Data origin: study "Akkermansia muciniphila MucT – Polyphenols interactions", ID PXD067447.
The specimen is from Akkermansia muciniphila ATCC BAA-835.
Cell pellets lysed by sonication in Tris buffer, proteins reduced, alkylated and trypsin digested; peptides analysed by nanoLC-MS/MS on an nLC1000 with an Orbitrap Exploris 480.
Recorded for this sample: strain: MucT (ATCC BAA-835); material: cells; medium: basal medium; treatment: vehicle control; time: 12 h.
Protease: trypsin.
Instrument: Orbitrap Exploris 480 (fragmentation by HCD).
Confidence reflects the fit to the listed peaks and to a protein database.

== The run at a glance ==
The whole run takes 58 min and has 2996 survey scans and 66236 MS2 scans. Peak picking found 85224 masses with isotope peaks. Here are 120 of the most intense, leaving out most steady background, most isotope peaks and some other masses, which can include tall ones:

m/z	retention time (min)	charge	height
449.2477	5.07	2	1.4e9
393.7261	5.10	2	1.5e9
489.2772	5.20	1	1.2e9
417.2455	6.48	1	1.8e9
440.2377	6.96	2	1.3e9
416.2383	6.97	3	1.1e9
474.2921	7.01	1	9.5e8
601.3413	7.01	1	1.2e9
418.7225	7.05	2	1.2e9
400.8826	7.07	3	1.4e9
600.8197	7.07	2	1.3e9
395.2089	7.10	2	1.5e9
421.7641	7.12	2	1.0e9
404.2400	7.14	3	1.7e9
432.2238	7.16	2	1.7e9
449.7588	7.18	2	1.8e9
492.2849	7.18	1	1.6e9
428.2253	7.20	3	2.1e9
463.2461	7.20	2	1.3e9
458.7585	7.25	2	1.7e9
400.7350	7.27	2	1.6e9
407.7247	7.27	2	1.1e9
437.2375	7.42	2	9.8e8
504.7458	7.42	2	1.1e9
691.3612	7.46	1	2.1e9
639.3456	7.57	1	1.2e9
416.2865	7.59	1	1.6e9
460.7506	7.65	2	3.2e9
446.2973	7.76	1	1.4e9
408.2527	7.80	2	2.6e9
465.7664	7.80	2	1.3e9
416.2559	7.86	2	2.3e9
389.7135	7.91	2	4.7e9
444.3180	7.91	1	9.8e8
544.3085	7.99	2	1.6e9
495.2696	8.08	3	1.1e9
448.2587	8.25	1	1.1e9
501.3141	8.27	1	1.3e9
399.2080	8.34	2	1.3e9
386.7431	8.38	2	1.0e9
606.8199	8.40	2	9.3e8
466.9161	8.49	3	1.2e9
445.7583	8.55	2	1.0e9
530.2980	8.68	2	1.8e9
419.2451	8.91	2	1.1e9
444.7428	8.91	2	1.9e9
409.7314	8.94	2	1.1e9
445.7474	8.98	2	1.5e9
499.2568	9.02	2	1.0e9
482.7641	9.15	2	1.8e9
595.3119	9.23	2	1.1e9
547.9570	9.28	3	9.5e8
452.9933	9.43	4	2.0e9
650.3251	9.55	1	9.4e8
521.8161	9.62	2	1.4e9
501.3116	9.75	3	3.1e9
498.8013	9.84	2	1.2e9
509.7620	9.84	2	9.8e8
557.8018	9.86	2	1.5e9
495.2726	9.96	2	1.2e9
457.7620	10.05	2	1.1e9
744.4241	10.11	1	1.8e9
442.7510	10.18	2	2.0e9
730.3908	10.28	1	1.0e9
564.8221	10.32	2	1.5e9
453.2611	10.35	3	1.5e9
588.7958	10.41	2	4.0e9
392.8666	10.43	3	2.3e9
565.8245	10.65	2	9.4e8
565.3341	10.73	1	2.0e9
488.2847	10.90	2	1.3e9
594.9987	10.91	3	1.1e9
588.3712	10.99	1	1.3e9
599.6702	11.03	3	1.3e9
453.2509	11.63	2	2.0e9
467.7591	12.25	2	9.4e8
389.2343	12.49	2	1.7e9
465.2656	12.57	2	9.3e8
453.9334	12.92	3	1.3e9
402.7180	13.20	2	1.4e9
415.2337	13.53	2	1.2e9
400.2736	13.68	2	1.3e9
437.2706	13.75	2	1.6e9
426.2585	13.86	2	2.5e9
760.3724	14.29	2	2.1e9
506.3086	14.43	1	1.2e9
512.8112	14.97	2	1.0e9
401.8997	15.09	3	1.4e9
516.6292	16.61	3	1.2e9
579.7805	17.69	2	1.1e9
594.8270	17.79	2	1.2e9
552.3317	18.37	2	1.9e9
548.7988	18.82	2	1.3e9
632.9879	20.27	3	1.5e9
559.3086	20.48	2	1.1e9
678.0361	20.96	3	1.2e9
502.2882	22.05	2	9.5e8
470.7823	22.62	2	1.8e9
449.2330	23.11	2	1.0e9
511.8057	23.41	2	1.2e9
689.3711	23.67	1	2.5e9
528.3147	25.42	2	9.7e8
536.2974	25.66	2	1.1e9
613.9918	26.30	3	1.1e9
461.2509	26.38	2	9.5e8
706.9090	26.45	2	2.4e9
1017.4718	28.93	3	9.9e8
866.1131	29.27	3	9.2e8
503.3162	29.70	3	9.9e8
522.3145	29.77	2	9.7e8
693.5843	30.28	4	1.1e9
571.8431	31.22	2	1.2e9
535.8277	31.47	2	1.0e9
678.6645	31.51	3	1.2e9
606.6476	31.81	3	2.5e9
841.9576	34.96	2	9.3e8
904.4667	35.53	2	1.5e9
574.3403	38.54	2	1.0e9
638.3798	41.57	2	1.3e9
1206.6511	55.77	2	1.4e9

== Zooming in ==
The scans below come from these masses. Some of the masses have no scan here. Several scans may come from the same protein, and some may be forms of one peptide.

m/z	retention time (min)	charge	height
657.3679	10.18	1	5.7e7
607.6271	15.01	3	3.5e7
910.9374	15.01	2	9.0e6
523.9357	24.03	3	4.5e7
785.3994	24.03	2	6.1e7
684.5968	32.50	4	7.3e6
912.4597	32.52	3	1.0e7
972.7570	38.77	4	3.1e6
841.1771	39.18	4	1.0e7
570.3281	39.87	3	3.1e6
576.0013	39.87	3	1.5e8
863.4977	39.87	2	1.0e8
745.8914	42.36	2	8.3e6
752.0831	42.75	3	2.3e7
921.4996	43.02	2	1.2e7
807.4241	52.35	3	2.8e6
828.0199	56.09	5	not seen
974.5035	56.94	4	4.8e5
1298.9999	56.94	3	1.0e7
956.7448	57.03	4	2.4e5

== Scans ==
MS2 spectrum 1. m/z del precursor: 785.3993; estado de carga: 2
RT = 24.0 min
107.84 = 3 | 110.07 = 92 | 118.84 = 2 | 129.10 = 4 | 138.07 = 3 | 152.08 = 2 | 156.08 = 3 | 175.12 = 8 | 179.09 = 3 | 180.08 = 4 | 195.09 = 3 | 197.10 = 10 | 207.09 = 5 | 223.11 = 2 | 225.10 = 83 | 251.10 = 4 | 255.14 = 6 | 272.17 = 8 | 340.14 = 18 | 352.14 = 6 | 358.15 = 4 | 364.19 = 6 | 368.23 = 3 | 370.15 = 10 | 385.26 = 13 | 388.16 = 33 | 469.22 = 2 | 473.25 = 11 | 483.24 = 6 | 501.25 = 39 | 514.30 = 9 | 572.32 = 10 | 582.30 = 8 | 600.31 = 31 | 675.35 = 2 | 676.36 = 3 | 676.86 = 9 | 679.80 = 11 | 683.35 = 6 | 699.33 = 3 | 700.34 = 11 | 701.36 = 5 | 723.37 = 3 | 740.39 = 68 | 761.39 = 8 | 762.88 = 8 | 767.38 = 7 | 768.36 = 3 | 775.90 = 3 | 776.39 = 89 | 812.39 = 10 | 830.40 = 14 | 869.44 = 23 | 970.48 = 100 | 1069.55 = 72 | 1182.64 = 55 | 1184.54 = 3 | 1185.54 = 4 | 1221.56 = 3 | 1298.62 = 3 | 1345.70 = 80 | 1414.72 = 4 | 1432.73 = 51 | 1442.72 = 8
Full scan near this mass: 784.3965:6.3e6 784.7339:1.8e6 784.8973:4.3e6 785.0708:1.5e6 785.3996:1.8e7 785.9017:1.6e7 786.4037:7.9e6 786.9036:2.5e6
Proposed peptide: HSYLVTEPEELPR (confident, 99%)
Source protein: Acetolactate synthase (Amuc_1650, B2UM25)
Peak labels: 110.07 imm(H), 175.12 y_1, 197.10 a_2, 207.09 b_2-H2O, 223.11 internal SY-CO, 225.10 b_2, 251.10 internal SY, 255.14 y_2-NH3, 272.17 y_2, 364.19 internal SYL, 368.23 y_3-NH3, 370.15 b_3-H2O, 385.26 y_3, 388.16 b_3, 473.25 a_4, 483.24 b_4-H2O, 501.25 b_4, 514.30 y_4, 572.32 a_5, 582.30 b_5-H2O, 600.31 b_5, 683.35 b_6-H2O, 701.36 b_6, 723.37 y_6-NH3, 740.39 y_6, 776.39 precursor-H2O++, 812.39 b_7-H2O, 830.40 b_7, 869.44 y_7, 970.48 y_8, 1069.55 y_9, 1182.64 y_10, 1185.54 b_10, 1298.62 b_11, 1345.70 y_11, 1414.72 y_12-H2O, 1432.73 y_12

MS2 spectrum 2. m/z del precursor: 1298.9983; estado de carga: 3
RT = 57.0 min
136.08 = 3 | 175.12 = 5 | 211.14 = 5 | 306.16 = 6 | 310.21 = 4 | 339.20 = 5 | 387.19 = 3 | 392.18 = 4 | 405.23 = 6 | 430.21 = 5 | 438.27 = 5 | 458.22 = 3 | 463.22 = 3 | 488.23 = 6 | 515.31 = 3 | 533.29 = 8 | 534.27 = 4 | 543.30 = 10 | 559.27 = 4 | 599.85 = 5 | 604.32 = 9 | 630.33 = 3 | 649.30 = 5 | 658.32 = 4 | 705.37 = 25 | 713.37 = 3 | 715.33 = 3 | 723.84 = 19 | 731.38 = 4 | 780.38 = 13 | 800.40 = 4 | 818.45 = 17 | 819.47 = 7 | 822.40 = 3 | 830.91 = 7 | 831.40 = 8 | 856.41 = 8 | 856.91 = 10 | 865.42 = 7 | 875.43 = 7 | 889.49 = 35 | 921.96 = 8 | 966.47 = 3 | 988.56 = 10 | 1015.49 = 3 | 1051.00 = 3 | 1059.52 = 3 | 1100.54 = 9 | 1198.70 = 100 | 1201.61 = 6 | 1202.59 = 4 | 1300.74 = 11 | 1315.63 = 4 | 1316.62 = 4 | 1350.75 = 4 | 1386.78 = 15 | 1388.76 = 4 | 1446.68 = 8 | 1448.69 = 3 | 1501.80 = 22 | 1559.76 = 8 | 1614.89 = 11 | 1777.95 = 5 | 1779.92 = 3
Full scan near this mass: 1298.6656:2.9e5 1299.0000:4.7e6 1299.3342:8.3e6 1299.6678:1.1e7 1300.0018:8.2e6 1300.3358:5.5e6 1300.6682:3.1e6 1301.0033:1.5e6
Proposed peptide: VGVC[Propionamide]ISTSGPGATNMITSIADAYLDSTPLVAITAQVMR (leaning, 70%) / none of these (doubtful, 30%)
Source protein: Acetolactate synthase (Amuc_1650, B2UM25), if the peptide is right
Peak labels: 136.08 imm(Y), 175.12 y_1, 211.14 internal PL, 306.16 y_2, 310.21 internal PLV, 387.19 internal SIAD, 392.18 internal YLD, 405.23 y_3, 430.21 b_4, 463.22 internal DAYL, 533.29 y_4, 543.30 b_5, 599.85 y_11++, 604.32 y_5, 630.33 b_6, 705.37 y_6, 731.38 b_7, 800.40 b_8-H2O, 818.45 y_7, 875.43 b_9, 889.49 y_8, 988.56 y_9, 1100.54 b_12, 1198.70 y_11, 1315.63 b_14, 1386.78 y_13, 1446.68 b_15, 1501.80 y_14, 1559.76 b_16, 1614.89 y_15, 1777.95 y_16

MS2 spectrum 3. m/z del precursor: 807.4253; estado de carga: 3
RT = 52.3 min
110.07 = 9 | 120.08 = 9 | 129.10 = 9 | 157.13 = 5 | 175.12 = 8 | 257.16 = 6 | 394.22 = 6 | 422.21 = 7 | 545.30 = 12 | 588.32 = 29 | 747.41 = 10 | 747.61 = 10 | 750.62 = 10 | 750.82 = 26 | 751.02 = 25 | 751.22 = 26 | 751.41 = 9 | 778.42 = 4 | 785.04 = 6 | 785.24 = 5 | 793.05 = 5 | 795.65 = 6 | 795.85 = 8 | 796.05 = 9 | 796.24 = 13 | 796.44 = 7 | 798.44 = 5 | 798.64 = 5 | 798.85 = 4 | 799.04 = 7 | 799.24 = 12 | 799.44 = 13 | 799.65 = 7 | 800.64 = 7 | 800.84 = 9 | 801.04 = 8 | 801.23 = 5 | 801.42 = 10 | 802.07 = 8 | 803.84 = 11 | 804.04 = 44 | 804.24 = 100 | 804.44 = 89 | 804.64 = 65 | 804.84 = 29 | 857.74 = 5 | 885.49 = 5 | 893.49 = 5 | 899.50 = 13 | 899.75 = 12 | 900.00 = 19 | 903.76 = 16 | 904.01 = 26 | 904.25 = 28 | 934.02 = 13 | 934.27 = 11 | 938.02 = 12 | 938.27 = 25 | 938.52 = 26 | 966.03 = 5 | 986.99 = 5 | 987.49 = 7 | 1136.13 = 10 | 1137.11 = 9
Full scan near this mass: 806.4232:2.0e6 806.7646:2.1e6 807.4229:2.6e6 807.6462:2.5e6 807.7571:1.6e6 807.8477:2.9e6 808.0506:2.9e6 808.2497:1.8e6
Proposed peptide: TSSAPTKTRMTGAEVLVEC[Propionamide]LVR (doubtful, 35%) / DDAGKQIPSPPGSSLRLELHFR (doubtful, 15%) / none of these (tentative, 50%)
More than one sequence is compatible with the scan.
Source protein: Acetolactate synthase (Amuc_1650, B2UM25), if the peptide is right
Peak labels for the leading candidate: 175.12 y_1, 257.16 y_2-NH3, 801.42 precursor-H2O+++, 885.49 y_7-NH3, 938.52 y_16++

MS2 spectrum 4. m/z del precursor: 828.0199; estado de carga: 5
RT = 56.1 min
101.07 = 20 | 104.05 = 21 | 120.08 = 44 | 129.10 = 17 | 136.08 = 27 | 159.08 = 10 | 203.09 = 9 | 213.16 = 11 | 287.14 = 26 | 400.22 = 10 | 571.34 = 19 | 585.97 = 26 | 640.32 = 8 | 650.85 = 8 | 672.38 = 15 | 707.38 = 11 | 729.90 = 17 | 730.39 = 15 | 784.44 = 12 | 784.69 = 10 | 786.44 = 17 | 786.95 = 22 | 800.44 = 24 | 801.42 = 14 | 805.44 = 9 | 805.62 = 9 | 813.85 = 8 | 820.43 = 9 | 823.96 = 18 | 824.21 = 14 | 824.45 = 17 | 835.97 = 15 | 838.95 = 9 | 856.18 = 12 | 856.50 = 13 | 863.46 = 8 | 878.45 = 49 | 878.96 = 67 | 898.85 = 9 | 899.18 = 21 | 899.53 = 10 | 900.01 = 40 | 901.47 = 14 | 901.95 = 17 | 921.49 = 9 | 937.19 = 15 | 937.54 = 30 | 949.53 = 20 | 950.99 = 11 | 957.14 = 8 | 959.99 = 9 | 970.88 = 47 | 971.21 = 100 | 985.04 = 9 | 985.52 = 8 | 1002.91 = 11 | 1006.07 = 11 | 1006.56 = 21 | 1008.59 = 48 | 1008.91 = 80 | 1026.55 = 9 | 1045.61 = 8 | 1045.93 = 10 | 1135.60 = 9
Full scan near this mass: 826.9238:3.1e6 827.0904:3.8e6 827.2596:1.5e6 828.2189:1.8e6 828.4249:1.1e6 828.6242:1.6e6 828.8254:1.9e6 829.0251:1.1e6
Proposed peptide: MTGAEVLVECLVREGVDVVFAYPGGASMPIHQALSHQPK (tentative, 60%) / none of these (tentative, 40%)
Source protein: Acetolactate synthase (Amuc_1650, B2UM25), if the peptide is right
Peak labels: 101.07 imm(Q), 104.05 imm(M), 120.08 imm(F), 129.10 y_1-H2O, 136.08 imm(Y), 585.97 y_17+++, 640.32 y_18+++, 801.42 b_8, 878.45 y_17++, 878.96 y_17++ isotope, 950.99 b_18++, 959.99 y_18++

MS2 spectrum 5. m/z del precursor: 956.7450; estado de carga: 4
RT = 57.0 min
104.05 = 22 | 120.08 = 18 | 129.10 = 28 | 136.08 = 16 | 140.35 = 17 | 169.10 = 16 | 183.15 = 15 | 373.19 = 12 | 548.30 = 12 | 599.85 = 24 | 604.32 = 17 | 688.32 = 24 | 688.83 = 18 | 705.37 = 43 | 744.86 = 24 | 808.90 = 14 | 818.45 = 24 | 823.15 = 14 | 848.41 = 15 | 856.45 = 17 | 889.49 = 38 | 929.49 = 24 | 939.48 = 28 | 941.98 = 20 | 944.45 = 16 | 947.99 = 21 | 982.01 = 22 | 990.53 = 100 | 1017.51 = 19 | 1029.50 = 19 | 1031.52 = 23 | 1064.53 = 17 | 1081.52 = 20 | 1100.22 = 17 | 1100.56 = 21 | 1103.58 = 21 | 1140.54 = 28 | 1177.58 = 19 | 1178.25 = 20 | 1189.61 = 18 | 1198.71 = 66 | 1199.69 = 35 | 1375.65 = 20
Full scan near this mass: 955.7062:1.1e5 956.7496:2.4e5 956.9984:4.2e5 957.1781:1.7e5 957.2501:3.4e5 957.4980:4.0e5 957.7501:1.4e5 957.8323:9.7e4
Proposed peptide: VGVCISTSGPGATNMITSIADAYLDSTPLVAITAQVMR (tentative, 60%) / none of these (tentative, 40%)
Source protein: Acetolactate synthase (Amuc_1650, B2UM25), if the peptide is right
Peak labels: 104.05 imm(M), 129.10 a_2, 136.08 imm(Y), 373.19 internal GVCI, 599.85 y_11++, 604.32 y_5, 705.37 y_6, 818.45 y_7, 889.49 y_8, 1029.50 b_12, 1198.71 y_11, 1375.65 b_15

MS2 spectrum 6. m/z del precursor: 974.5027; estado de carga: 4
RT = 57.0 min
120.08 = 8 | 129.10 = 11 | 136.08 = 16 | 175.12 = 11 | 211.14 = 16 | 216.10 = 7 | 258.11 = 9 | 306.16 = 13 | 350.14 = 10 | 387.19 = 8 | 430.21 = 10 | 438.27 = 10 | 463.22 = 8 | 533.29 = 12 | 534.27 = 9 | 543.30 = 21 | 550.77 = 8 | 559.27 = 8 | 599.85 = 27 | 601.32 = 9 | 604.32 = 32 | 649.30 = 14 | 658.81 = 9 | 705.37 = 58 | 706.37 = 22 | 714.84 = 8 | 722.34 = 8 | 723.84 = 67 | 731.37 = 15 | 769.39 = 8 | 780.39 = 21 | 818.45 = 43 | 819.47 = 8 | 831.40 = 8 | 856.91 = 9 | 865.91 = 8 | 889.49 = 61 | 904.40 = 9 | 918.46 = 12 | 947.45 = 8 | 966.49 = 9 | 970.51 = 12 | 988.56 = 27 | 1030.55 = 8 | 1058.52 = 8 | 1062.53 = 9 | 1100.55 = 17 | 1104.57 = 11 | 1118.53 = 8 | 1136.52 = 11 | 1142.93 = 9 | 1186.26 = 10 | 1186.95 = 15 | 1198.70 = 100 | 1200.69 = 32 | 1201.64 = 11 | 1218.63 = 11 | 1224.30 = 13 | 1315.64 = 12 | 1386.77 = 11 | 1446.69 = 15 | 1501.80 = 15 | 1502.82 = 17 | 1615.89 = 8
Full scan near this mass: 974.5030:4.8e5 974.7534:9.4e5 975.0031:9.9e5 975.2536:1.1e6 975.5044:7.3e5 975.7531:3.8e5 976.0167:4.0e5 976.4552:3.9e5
Proposed peptide: VGVC[Propionamide]ISTSGPGATNMITSIADAYLDSTPLVAITAQVMR (doubtful, 35%) / none of these (leaning, 65%)
Source protein: Acetolactate synthase (Amuc_1650, B2UM25), if the peptide is right
Peak labels: 129.10 a_2, 136.08 imm(Y), 175.12 y_1, 211.14 internal PL, 216.10 internal TN, 258.11 internal ADA, 306.16 y_2, 350.14 internal DAY, 387.19 internal SIAD, 430.21 b_4, 463.22 internal DAYL, 533.29 y_4, 543.30 b_5, 599.85 y_11++, 604.32 y_5, 705.37 y_6, 731.37 b_7, 818.45 y_7, 889.49 y_8, 988.56 y_9, 1100.55 b_12, 1198.70 y_11, 1315.64 b_14, 1386.77 y_13, 1501.80 y_14

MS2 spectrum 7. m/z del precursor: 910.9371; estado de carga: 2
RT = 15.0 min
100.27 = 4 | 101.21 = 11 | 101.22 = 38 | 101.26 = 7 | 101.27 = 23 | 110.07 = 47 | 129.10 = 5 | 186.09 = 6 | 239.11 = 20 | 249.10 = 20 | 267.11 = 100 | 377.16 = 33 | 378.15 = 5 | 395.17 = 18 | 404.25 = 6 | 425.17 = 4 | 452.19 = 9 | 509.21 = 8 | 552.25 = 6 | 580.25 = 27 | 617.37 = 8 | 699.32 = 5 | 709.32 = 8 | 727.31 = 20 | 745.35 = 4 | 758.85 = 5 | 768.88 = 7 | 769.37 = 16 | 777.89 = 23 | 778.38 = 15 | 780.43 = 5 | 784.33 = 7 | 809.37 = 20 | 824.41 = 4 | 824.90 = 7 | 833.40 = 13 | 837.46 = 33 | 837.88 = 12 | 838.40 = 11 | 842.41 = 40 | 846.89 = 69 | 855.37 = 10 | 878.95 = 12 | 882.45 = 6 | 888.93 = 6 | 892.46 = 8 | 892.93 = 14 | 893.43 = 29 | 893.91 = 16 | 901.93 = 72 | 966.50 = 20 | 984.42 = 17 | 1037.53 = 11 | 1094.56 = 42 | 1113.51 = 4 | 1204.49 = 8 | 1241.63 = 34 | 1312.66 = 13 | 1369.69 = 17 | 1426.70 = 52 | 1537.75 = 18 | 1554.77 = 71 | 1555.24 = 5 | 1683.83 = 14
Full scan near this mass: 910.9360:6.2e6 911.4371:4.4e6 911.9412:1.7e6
Proposed peptide: HEQGGAFGAEGYGRVTGK (confident, 99%)
Source protein: Acetolactate synthase (Amuc_1650, B2UM25)
Peak labels: 110.07 imm(H), 129.10 y_1-H2O, 186.09 internal QG, 239.11 a_2, 249.10 b_2-H2O, 267.11 b_2, 377.16 b_3-H2O, 395.17 b_3, 404.25 y_4, 452.19 b_4, 509.21 b_5, 552.25 a_6, 580.25 b_6, 617.37 y_6, 699.32 a_7, 709.32 b_14++, 727.31 b_7, 758.85 b_15++, 768.88 y_16-H2O++, 769.37 y_16-NH3++, 777.89 y_16++, 780.43 y_7, 784.33 b_8, 809.37 b_16++, 833.40 y_17-H2O++, 837.46 y_8, 837.88 b_17++, 842.41 y_17++, 855.37 b_9, 901.93 precursor-H2O++, 966.50 y_9, 984.42 b_10, 1037.53 y_10, 1094.56 y_11, 1204.49 b_12, 1241.63 y_12, 1312.66 y_13, 1369.69 y_14, 1426.70 y_15, 1537.75 y_16-NH3, 1554.77 y_16, 1683.83 y_17

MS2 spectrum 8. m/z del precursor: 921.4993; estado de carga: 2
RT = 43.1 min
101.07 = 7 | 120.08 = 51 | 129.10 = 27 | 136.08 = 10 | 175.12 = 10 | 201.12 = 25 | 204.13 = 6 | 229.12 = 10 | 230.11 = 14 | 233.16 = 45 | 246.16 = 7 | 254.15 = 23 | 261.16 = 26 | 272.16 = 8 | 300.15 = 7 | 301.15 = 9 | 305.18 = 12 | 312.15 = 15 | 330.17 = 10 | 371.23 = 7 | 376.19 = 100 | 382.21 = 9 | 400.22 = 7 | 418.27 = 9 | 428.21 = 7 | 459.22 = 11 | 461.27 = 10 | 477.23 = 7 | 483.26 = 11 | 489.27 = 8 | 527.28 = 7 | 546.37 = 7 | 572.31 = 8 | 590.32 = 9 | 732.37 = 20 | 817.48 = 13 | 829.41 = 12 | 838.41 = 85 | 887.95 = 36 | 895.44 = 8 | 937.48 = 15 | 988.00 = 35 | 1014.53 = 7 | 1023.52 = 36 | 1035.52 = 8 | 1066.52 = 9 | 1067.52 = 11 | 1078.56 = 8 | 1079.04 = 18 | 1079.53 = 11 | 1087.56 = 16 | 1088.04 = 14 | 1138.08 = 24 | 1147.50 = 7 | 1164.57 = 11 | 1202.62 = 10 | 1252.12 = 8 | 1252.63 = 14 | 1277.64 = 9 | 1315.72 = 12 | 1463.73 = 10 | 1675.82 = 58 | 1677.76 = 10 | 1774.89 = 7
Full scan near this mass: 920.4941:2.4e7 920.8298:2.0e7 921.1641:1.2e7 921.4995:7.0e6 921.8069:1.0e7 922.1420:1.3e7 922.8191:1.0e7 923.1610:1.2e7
Proposed peptide: DALQVLNSALAAKGWER (fairly confident, 90%)
Source protein: Acetolactate synthase (Amuc_1650, B2UM25)
Peak labels: 101.07 imm(Q), 175.12 y_1, 272.16 a_3, 300.15 b_3, 400.22 a_4, 428.21 b_4, 527.28 b_5, 1202.62 y_11, 1315.72 y_12
Probable second peptide in the scan: FLDLTQATVVPDWLECDRDKLTGK (3+), giving 204.13 y_2, 261.16 b_2, 305.18 y_3, 376.19 b_3, 418.27 y_4, 489.27 b_4, 590.32 b_5, 817.48 y_7, 1035.52 y_9, 1164.57 y_10, 1277.64 y_11, 1463.73 y_12, 1675.82 y_14

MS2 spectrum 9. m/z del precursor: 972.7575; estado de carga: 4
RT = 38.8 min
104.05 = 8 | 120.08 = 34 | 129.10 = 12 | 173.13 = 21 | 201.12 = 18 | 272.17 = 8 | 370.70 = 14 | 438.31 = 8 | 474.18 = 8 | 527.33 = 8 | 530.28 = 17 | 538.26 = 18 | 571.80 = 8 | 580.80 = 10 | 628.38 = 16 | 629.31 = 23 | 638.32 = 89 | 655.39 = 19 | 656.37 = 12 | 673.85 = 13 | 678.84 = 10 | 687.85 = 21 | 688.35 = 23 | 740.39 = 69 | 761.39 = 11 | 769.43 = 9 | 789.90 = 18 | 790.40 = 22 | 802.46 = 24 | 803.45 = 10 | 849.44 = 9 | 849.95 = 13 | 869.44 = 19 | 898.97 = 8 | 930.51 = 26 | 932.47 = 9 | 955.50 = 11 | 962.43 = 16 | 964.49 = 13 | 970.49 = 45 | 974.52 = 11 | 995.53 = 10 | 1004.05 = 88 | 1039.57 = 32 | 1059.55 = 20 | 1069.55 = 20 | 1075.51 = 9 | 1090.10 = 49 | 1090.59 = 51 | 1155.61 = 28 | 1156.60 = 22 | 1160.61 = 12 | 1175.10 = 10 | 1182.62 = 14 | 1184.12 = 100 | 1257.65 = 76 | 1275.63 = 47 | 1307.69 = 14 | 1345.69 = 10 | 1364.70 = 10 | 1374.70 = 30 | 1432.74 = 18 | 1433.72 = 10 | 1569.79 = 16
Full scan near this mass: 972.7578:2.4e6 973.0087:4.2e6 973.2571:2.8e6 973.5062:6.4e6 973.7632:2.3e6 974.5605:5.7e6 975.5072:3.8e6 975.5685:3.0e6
Relative to scan 1, the neutral mass is about 2318.22 Da heavier. Recurring here: that scan's y_2, y_6, y_7, y_8, y_9, y_10, y_11 and y_12.
Proposed peptide: SLIGRGAFQETDVFGMTAPIVKHSYLVTEPEELPR (confident, 99%)
Source protein: Acetolactate synthase (Amuc_1650, B2UM25)
Peak labels: 104.05 imm(M), 120.08 imm(F), 173.13 a_2, 201.12 b_2, 272.17 y_2, 370.70 y_6++, 438.31 internal PIVK, 474.18 internal QETD, 527.33 b_5, 530.28 b_10++, 571.80 b_11-H2O++, 580.80 b_11++, 629.31 b_12-H2O++, 638.32 b_12++, 655.39 b_7, 678.84 b_13-H2O++, 687.85 b_13++, 688.35 b_13++ isotope, 740.39 y_6, 761.39 b_14++, 789.90 b_15++, 790.40 b_15++ isotope, 802.46 b_8, 849.44 y_14++, 849.95 y_14++ isotope, 869.44 y_7, 930.51 b_9, 970.49 y_8, 995.53 y_17-NH3++, 1004.05 y_17++, 1039.57 y_18++, 1059.55 b_10, 1069.55 y_9, 1090.10 y_19++, 1155.61 y_20++, 1160.61 b_11, 1175.10 y_21-H2O++, 1182.62 y_10, 1184.12 y_21++, 1257.65 y_22++, 1275.63 b_12, 1345.69 y_11, 1364.70 y_24++, 1374.70 b_13, 1432.74 y_12, 1569.79 y_13

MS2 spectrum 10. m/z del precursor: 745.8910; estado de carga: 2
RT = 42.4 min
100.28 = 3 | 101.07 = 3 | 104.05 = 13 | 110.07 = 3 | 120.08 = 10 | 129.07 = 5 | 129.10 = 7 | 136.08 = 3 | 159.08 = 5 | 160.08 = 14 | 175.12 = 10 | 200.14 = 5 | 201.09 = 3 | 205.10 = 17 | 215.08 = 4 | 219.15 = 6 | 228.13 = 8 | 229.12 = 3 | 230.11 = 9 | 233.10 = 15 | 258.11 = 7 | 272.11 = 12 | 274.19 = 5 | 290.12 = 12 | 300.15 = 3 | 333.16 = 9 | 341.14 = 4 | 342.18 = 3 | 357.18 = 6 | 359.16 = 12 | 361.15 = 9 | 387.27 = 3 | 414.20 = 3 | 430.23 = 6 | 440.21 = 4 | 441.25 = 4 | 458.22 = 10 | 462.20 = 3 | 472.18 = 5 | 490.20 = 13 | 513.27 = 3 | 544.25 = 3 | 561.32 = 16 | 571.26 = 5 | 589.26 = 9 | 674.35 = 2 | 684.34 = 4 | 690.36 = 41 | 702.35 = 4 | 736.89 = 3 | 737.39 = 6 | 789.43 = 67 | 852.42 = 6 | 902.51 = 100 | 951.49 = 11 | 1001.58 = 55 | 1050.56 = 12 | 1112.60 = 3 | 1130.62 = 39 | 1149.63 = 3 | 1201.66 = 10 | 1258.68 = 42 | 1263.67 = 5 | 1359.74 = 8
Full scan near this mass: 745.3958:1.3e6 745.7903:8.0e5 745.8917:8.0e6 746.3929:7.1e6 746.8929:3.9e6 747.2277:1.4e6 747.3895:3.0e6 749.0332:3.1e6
Proposed peptide: MTGAEVLVEC[Propionamide]LVR (leaning, 75%) / none of these (doubtful, 25%)
Source protein: Acetolactate synthase (Amuc_1650, B2UM25), if the peptide is right
Peak labels: 101.07 internal GA-CO, 104.05 imm(M), 129.07 internal GA, 159.08 internal TG, 175.12 y_1, 201.09 internal AE, 205.10 a_2, 215.08 b_2-H2O, 229.12 internal EV, 230.11 internal TGA, 233.10 b_2, 258.11 internal GAE, 272.11 b_3-H2O, 274.19 y_2, 290.12 b_3, 300.15 internal AEV, 333.16 a_4, 357.18 internal GAEV, 359.16 internal TGAE, 361.15 b_4, 387.27 y_3, 462.20 a_5, 490.20 b_5, 571.26 b_6-H2O, 589.26 b_6, 674.35 a_7, 684.34 b_7-H2O, 690.36 y_5, 702.35 b_7, 789.43 y_6, 902.51 y_7, 1001.58 y_8, 1112.60 y_9-H2O, 1130.62 y_9, 1201.66 y_10, 1258.68 y_11, 1359.74 y_12

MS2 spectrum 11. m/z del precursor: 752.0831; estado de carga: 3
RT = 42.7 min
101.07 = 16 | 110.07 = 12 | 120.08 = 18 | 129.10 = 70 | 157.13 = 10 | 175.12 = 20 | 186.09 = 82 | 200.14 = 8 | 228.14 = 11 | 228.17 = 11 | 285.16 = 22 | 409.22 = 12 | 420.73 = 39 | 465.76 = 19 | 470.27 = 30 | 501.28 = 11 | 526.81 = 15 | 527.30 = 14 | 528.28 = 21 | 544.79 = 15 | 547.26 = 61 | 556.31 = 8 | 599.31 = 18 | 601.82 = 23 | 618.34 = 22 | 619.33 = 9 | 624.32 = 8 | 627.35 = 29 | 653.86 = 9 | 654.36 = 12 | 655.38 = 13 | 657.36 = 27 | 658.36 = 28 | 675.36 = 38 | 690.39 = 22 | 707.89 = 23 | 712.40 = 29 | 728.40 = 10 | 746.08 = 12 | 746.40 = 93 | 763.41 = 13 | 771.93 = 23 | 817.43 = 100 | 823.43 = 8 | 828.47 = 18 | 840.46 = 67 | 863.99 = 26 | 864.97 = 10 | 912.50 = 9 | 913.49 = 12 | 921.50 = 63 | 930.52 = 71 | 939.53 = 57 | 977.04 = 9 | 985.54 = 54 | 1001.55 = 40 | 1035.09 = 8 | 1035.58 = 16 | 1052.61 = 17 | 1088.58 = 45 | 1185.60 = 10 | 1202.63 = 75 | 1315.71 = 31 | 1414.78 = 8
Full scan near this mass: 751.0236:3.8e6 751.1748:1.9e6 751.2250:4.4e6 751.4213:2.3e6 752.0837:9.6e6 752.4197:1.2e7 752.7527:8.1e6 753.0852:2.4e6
Relative to scan 8, the neutral mass is about 412.24 Da heavier. The peaks in common include scan 8's y_1, y_11 and y_12. Shifted by that mass: that scan's b_3 to 712.40 (b_7 here), b_4 to 840.46 (b_8 here), b_5 to 939.53 (b_9 here).
Proposed peptide: ANVKDALQVLNSALAAKGWER (confident, 99%)
Source protein: Acetolactate synthase (Amuc_1650, B2UM25)
Peak labels: 101.07 imm(Q), 175.12 y_1, 186.09 b_2, 200.14 internal AK, 228.14 internal QV, 228.17 internal VK, 285.16 b_3, 409.22 y_7++, 420.73 b_8++, 465.76 y_8++, 470.27 b_9++, 501.28 y_9++, 526.81 b_10++, 528.28 b_5, 544.79 y_10++, 547.26 y_4, 599.31 b_6, 601.82 y_11++, 618.34 b_12-H2O++, 627.35 b_12++, 653.86 b_13-H2O++, 654.36 b_13-H2O++ isotope, 657.36 y_18+++, 658.36 y_12++, 675.36 y_5, 690.39 y_19+++, 707.89 y_13++, 712.40 b_7, 728.40 y_20+++, 746.08 precursor-H2O+++, 746.40 y_6, 763.41 y_14-NH3++, 771.93 y_14++, 817.43 y_7, 823.43 b_8-NH3, 828.47 y_15++, 840.46 b_8, 863.99 y_16++, 912.50 y_8-H2O, 913.49 y_8-NH3, 921.50 y_17++, 930.52 y_8, 939.53 b_9, 985.54 y_18++, 1001.55 y_9, 1035.58 b_10-NH3, 1052.61 b_10, 1088.58 y_10, 1185.60 y_11-NH3, 1202.63 y_11, 1315.71 y_12, 1414.78 y_13

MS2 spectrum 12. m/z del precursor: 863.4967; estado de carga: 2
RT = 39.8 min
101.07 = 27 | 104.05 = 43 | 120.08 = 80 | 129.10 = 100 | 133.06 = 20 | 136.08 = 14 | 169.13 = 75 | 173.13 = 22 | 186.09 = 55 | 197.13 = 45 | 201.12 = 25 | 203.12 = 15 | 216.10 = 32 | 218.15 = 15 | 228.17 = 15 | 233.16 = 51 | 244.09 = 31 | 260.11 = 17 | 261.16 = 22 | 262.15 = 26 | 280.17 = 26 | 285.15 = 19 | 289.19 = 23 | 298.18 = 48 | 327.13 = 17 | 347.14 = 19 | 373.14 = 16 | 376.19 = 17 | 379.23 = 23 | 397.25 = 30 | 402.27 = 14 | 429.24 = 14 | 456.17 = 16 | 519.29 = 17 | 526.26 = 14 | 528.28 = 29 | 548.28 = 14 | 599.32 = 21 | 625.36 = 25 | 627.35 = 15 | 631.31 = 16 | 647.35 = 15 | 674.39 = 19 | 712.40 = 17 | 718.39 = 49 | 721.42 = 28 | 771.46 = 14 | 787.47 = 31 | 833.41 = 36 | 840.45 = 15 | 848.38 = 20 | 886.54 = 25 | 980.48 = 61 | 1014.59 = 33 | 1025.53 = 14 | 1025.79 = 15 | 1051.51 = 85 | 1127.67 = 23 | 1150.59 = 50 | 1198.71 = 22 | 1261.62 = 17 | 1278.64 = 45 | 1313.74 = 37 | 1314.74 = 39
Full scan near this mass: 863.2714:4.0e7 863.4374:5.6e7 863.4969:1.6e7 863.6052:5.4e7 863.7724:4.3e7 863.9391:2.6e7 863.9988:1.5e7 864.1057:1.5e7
Relative to scan 11, the neutral mass is about 528.25 Da lighter. Recurring here: scan 11's b_2, b_3, b_5, b_6, b_7, b_8 and b_12++. Moved by the same mass: scan 11's y_6 to 218.15 (y_2 here), y_7 to 289.19 (y_3 here), y_8 to 402.27 (y_4 here), y_11 to 674.39 (y_7 here), y_12 to 787.47 (y_8 here).
Proposed peptide: ANVKDALQVLNSALAAK (confident, 99%)
Source protein: Acetolactate synthase (Amuc_1650, B2UM25)
Peak labels: 101.07 imm(Q), 129.10 y_1-H2O, 186.09 b_2, 201.12 y_2-NH3, 218.15 y_2, 285.15 b_3, 289.19 y_3, 402.27 y_4, 528.28 b_5, 599.32 b_6, 627.35 b_12++, 674.39 y_7, 712.40 b_7, 721.42 y_14++, 787.47 y_8, 840.45 b_8, 886.54 y_9, 1014.59 y_10, 1127.67 y_11, 1198.71 y_12, 1313.74 y_13, 1314.74 y_13 isotope

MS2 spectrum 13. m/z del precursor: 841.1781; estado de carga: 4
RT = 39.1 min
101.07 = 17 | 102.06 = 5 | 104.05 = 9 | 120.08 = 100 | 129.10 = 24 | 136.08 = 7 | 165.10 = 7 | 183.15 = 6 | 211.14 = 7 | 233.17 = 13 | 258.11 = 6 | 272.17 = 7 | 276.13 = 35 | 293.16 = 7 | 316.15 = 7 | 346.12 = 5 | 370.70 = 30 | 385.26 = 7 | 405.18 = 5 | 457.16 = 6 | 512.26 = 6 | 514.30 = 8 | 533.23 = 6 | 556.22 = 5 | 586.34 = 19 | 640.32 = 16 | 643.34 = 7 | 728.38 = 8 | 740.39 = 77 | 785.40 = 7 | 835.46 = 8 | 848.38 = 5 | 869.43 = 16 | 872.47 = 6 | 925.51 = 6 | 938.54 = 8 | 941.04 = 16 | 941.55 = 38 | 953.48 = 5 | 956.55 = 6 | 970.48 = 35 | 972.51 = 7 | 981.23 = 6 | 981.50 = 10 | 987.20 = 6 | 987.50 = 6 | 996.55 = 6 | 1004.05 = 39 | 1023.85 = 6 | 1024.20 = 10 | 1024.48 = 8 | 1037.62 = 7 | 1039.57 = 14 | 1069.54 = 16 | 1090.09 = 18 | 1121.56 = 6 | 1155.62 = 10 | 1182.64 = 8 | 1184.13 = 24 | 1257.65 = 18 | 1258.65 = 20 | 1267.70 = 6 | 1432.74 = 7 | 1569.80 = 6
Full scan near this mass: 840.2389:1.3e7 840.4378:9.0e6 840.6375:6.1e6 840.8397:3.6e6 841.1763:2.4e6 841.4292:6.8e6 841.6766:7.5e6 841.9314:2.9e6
Against scan 9, this peptide measures about 526.32 Da lighter. Recurring here: that scan's y_12, y_13, y_17++, y_18++, y_19++, y_20++, y_21++ and y_22++. Shifted by that mass: that scan's b_10 to 533.23 (b_5 here), b_13 to 848.38 (b_8 here).
Proposed peptide: GAFQETDVFGMTAPIVKHSYLVTEPEELPR (confident, 99%)
Source protein: Acetolactate synthase (Amuc_1650, B2UM25)
Peak labels: 101.07 a_2, 102.06 imm(E), 104.05 imm(M), 120.08 imm(F), 136.08 imm(Y), 183.15 internal PI-CO, 211.14 internal PI, 258.11 internal QE, 272.17 y_2, 276.13 b_3, 316.15 internal TDV, 346.12 internal ETD, 370.70 y_6++, 385.26 y_3, 405.18 internal FQE, 514.30 y_4, 533.23 b_5, 643.34 y_5, 740.39 y_6, 785.40 y_13++, 848.38 b_8, 869.43 y_7, 970.48 y_8, 1004.05 y_17++, 1039.57 y_18++, 1069.54 y_9, 1090.09 y_19++, 1155.62 y_20++, 1182.64 y_10, 1184.13 y_21++, 1257.65 y_22++, 1432.74 y_12, 1569.80 y_13

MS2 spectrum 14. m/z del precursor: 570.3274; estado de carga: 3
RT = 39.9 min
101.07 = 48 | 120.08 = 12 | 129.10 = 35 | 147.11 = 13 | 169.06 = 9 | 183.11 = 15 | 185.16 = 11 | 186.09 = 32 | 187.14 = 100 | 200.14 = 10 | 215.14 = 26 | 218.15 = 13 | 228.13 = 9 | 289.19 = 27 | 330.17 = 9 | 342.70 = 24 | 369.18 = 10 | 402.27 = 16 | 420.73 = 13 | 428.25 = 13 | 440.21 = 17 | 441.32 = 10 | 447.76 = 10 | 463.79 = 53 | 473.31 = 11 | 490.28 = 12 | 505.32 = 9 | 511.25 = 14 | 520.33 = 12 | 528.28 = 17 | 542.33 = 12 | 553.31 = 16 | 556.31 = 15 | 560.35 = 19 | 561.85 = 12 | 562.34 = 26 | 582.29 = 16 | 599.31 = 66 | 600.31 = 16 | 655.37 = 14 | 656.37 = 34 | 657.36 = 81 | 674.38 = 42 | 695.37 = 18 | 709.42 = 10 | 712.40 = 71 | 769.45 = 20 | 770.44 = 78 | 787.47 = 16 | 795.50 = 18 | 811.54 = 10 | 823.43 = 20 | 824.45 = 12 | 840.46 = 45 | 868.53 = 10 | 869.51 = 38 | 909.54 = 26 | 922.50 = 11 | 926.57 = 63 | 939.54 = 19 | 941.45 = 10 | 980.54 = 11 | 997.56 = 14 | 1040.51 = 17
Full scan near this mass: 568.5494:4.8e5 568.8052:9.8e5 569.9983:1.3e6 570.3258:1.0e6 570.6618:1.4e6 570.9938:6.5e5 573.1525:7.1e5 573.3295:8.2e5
Proposed peptide: ANVKDALQVLN[Ammonia-loss]SALAAK (tentative, 50%) / none of these (tentative, 50%)
Source protein: Acetolactate synthase (Amuc_1650, B2UM25), if the peptide is right
Peak labels: 101.07 imm(Q), 129.10 y_1-H2O, 147.11 y_1, 169.06 b_2-NH3, 186.09 b_2, 200.14 y_2-H2O, 218.15 y_2, 228.13 internal QV, 289.19 y_3, 369.18 internal LN[Ammonia-loss]SA, 402.27 y_4, 420.73 b_8++, 428.25 internal KDAL, 473.31 y_5, 490.28 y_10-H2O++, 511.25 b_5-NH3, 528.28 b_5, 542.33 y_6-H2O, 560.35 y_6, 582.29 b_6-NH3, 599.31 b_6, 657.36 y_7, 695.37 b_7-NH3, 712.40 b_7, 770.44 y_8, 823.43 b_8-NH3, 840.46 b_8, 869.51 y_9, 922.50 b_9-NH3, 939.54 b_9, 980.54 y_10-NH3, 997.56 y_10

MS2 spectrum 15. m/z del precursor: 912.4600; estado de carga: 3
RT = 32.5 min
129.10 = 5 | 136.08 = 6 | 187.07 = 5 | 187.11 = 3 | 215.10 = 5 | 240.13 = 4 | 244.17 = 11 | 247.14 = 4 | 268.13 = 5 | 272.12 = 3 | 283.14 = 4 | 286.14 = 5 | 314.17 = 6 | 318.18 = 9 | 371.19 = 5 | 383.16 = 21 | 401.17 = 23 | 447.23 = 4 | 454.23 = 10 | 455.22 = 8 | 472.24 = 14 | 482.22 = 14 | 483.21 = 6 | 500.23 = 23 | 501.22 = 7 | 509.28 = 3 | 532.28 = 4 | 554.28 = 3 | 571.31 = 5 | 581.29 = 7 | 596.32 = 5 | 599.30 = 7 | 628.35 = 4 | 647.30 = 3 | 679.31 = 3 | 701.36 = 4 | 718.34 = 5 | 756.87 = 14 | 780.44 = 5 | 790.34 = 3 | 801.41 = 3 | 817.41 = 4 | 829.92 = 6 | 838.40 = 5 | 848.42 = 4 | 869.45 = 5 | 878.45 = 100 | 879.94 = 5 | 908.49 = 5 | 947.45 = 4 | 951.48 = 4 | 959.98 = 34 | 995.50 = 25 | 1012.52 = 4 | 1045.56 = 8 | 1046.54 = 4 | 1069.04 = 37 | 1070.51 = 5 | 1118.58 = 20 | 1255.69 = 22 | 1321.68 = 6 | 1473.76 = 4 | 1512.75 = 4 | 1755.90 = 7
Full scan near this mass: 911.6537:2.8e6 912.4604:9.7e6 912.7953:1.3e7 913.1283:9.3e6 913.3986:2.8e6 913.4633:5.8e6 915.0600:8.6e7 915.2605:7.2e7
Proposed peptide: EGVDVVFAYPGGASMPIHQALSHQPK (confident, 99%)
Source protein: Acetolactate synthase (Amuc_1650, B2UM25)
Peak labels: 129.10 y_1-H2O, 136.08 imm(Y), 187.07 b_2, 187.11 internal VD-CO, 215.10 internal VD, 244.17 y_2, 247.14 internal VF, 268.13 b_3-H2O, 272.12 internal GVD, 283.14 internal PGGA, 286.14 b_3, 314.17 internal VDV, 318.18 internal VFA, 371.19 internal GVDV, 383.16 b_4-H2O, 401.17 b_4, 472.24 a_5, 482.22 b_5-H2O, 500.23 b_5, 509.28 y_4, 571.31 y_10-NH3++, 581.29 b_6-H2O, 596.32 y_5, 599.30 b_6, 628.35 y_11++, 780.44 y_7, 801.41 y_15++, 817.41 b_8, 829.92 y_16++, 869.45 y_17-H2O++, 878.45 y_17++, 908.49 y_8, 951.48 y_18-NH3++, 959.98 y_18++, 995.50 y_19++, 1045.56 y_9, 1069.04 y_20++, 1118.58 y_21++, 1255.69 y_11, 1473.76 y_13, 1755.90 y_17

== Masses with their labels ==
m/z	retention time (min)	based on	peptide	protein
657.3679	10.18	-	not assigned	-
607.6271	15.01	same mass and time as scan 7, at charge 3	HEQGGAFGAEGYGRVTGK	Acetolactate synthase (B2UM25)
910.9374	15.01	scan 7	HEQGGAFGAEGYGRVTGK	Acetolactate synthase (B2UM25)
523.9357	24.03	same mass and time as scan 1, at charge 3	HSYLVTEPEELPR	Acetolactate synthase (B2UM25)
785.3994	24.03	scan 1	HSYLVTEPEELPR	Acetolactate synthase (B2UM25)
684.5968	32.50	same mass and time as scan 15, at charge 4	EGVDVVFAYPGGASMPIHQALSHQPK	Acetolactate synthase (B2UM25)
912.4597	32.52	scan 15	EGVDVVFAYPGGASMPIHQALSHQPK	Acetolactate synthase (B2UM25)
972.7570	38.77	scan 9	SLIGRGAFQETDVFGMTAPIVKHSYLVTEPEELPR	Acetolactate synthase (B2UM25)
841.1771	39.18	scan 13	GAFQETDVFGMTAPIVKHSYLVTEPEELPR	Acetolactate synthase (B2UM25)
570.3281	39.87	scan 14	ANVKDALQVLN[Ammonia-loss]SALAAK (only a guess)	Acetolactate synthase (B2UM25), if the peptide is right
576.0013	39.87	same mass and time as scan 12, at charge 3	ANVKDALQVLNSALAAK	Acetolactate synthase (B2UM25)
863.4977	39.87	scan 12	ANVKDALQVLNSALAAK	Acetolactate synthase (B2UM25)
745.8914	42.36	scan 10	MTGAEVLVEC[Propionamide]LVR (uncertain)	Acetolactate synthase (B2UM25), if the peptide is right
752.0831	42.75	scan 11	ANVKDALQVLNSALAAKGWER	Acetolactate synthase (B2UM25)
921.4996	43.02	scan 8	DALQVLNSALAAKGWER	Acetolactate synthase (B2UM25)
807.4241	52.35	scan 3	TSSAPTKTRMTGAEVLVEC[Propionamide]LVR (only a guess)	Acetolactate synthase (B2UM25), if the peptide is right
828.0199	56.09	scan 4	MTGAEVLVECLVREGVDVVFAYPGGASMPIHQALSHQPK (uncertain)	Acetolactate synthase (B2UM25), if the peptide is right
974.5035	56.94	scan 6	VGVC[Propionamide]ISTSGPGATNMITSIADAYLDSTPLVAITAQVMR (only a guess)	Acetolactate synthase (B2UM25), if the peptide is right
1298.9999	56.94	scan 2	VGVC[Propionamide]ISTSGPGATNMITSIADAYLDSTPLVAITAQVMR (uncertain)	Acetolactate synthase (B2UM25), if the peptide is right
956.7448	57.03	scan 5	VGVCISTSGPGATNMITSIADAYLDSTPLVAITAQVMR (uncertain)	Acetolactate synthase (B2UM25), if the peptide is right

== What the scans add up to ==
- Scans 1, 7, 8, 9, 11, 12, 13 and 15: 8 peptides of Acetolactate synthase (Amuc_1650, B2UM25). These scans cover residues 29-54, 62-79, 118-152 and 332-352 of its 617 residues. Scans 2, 3, 4, 5, 6, 10 and 14 may belong here too.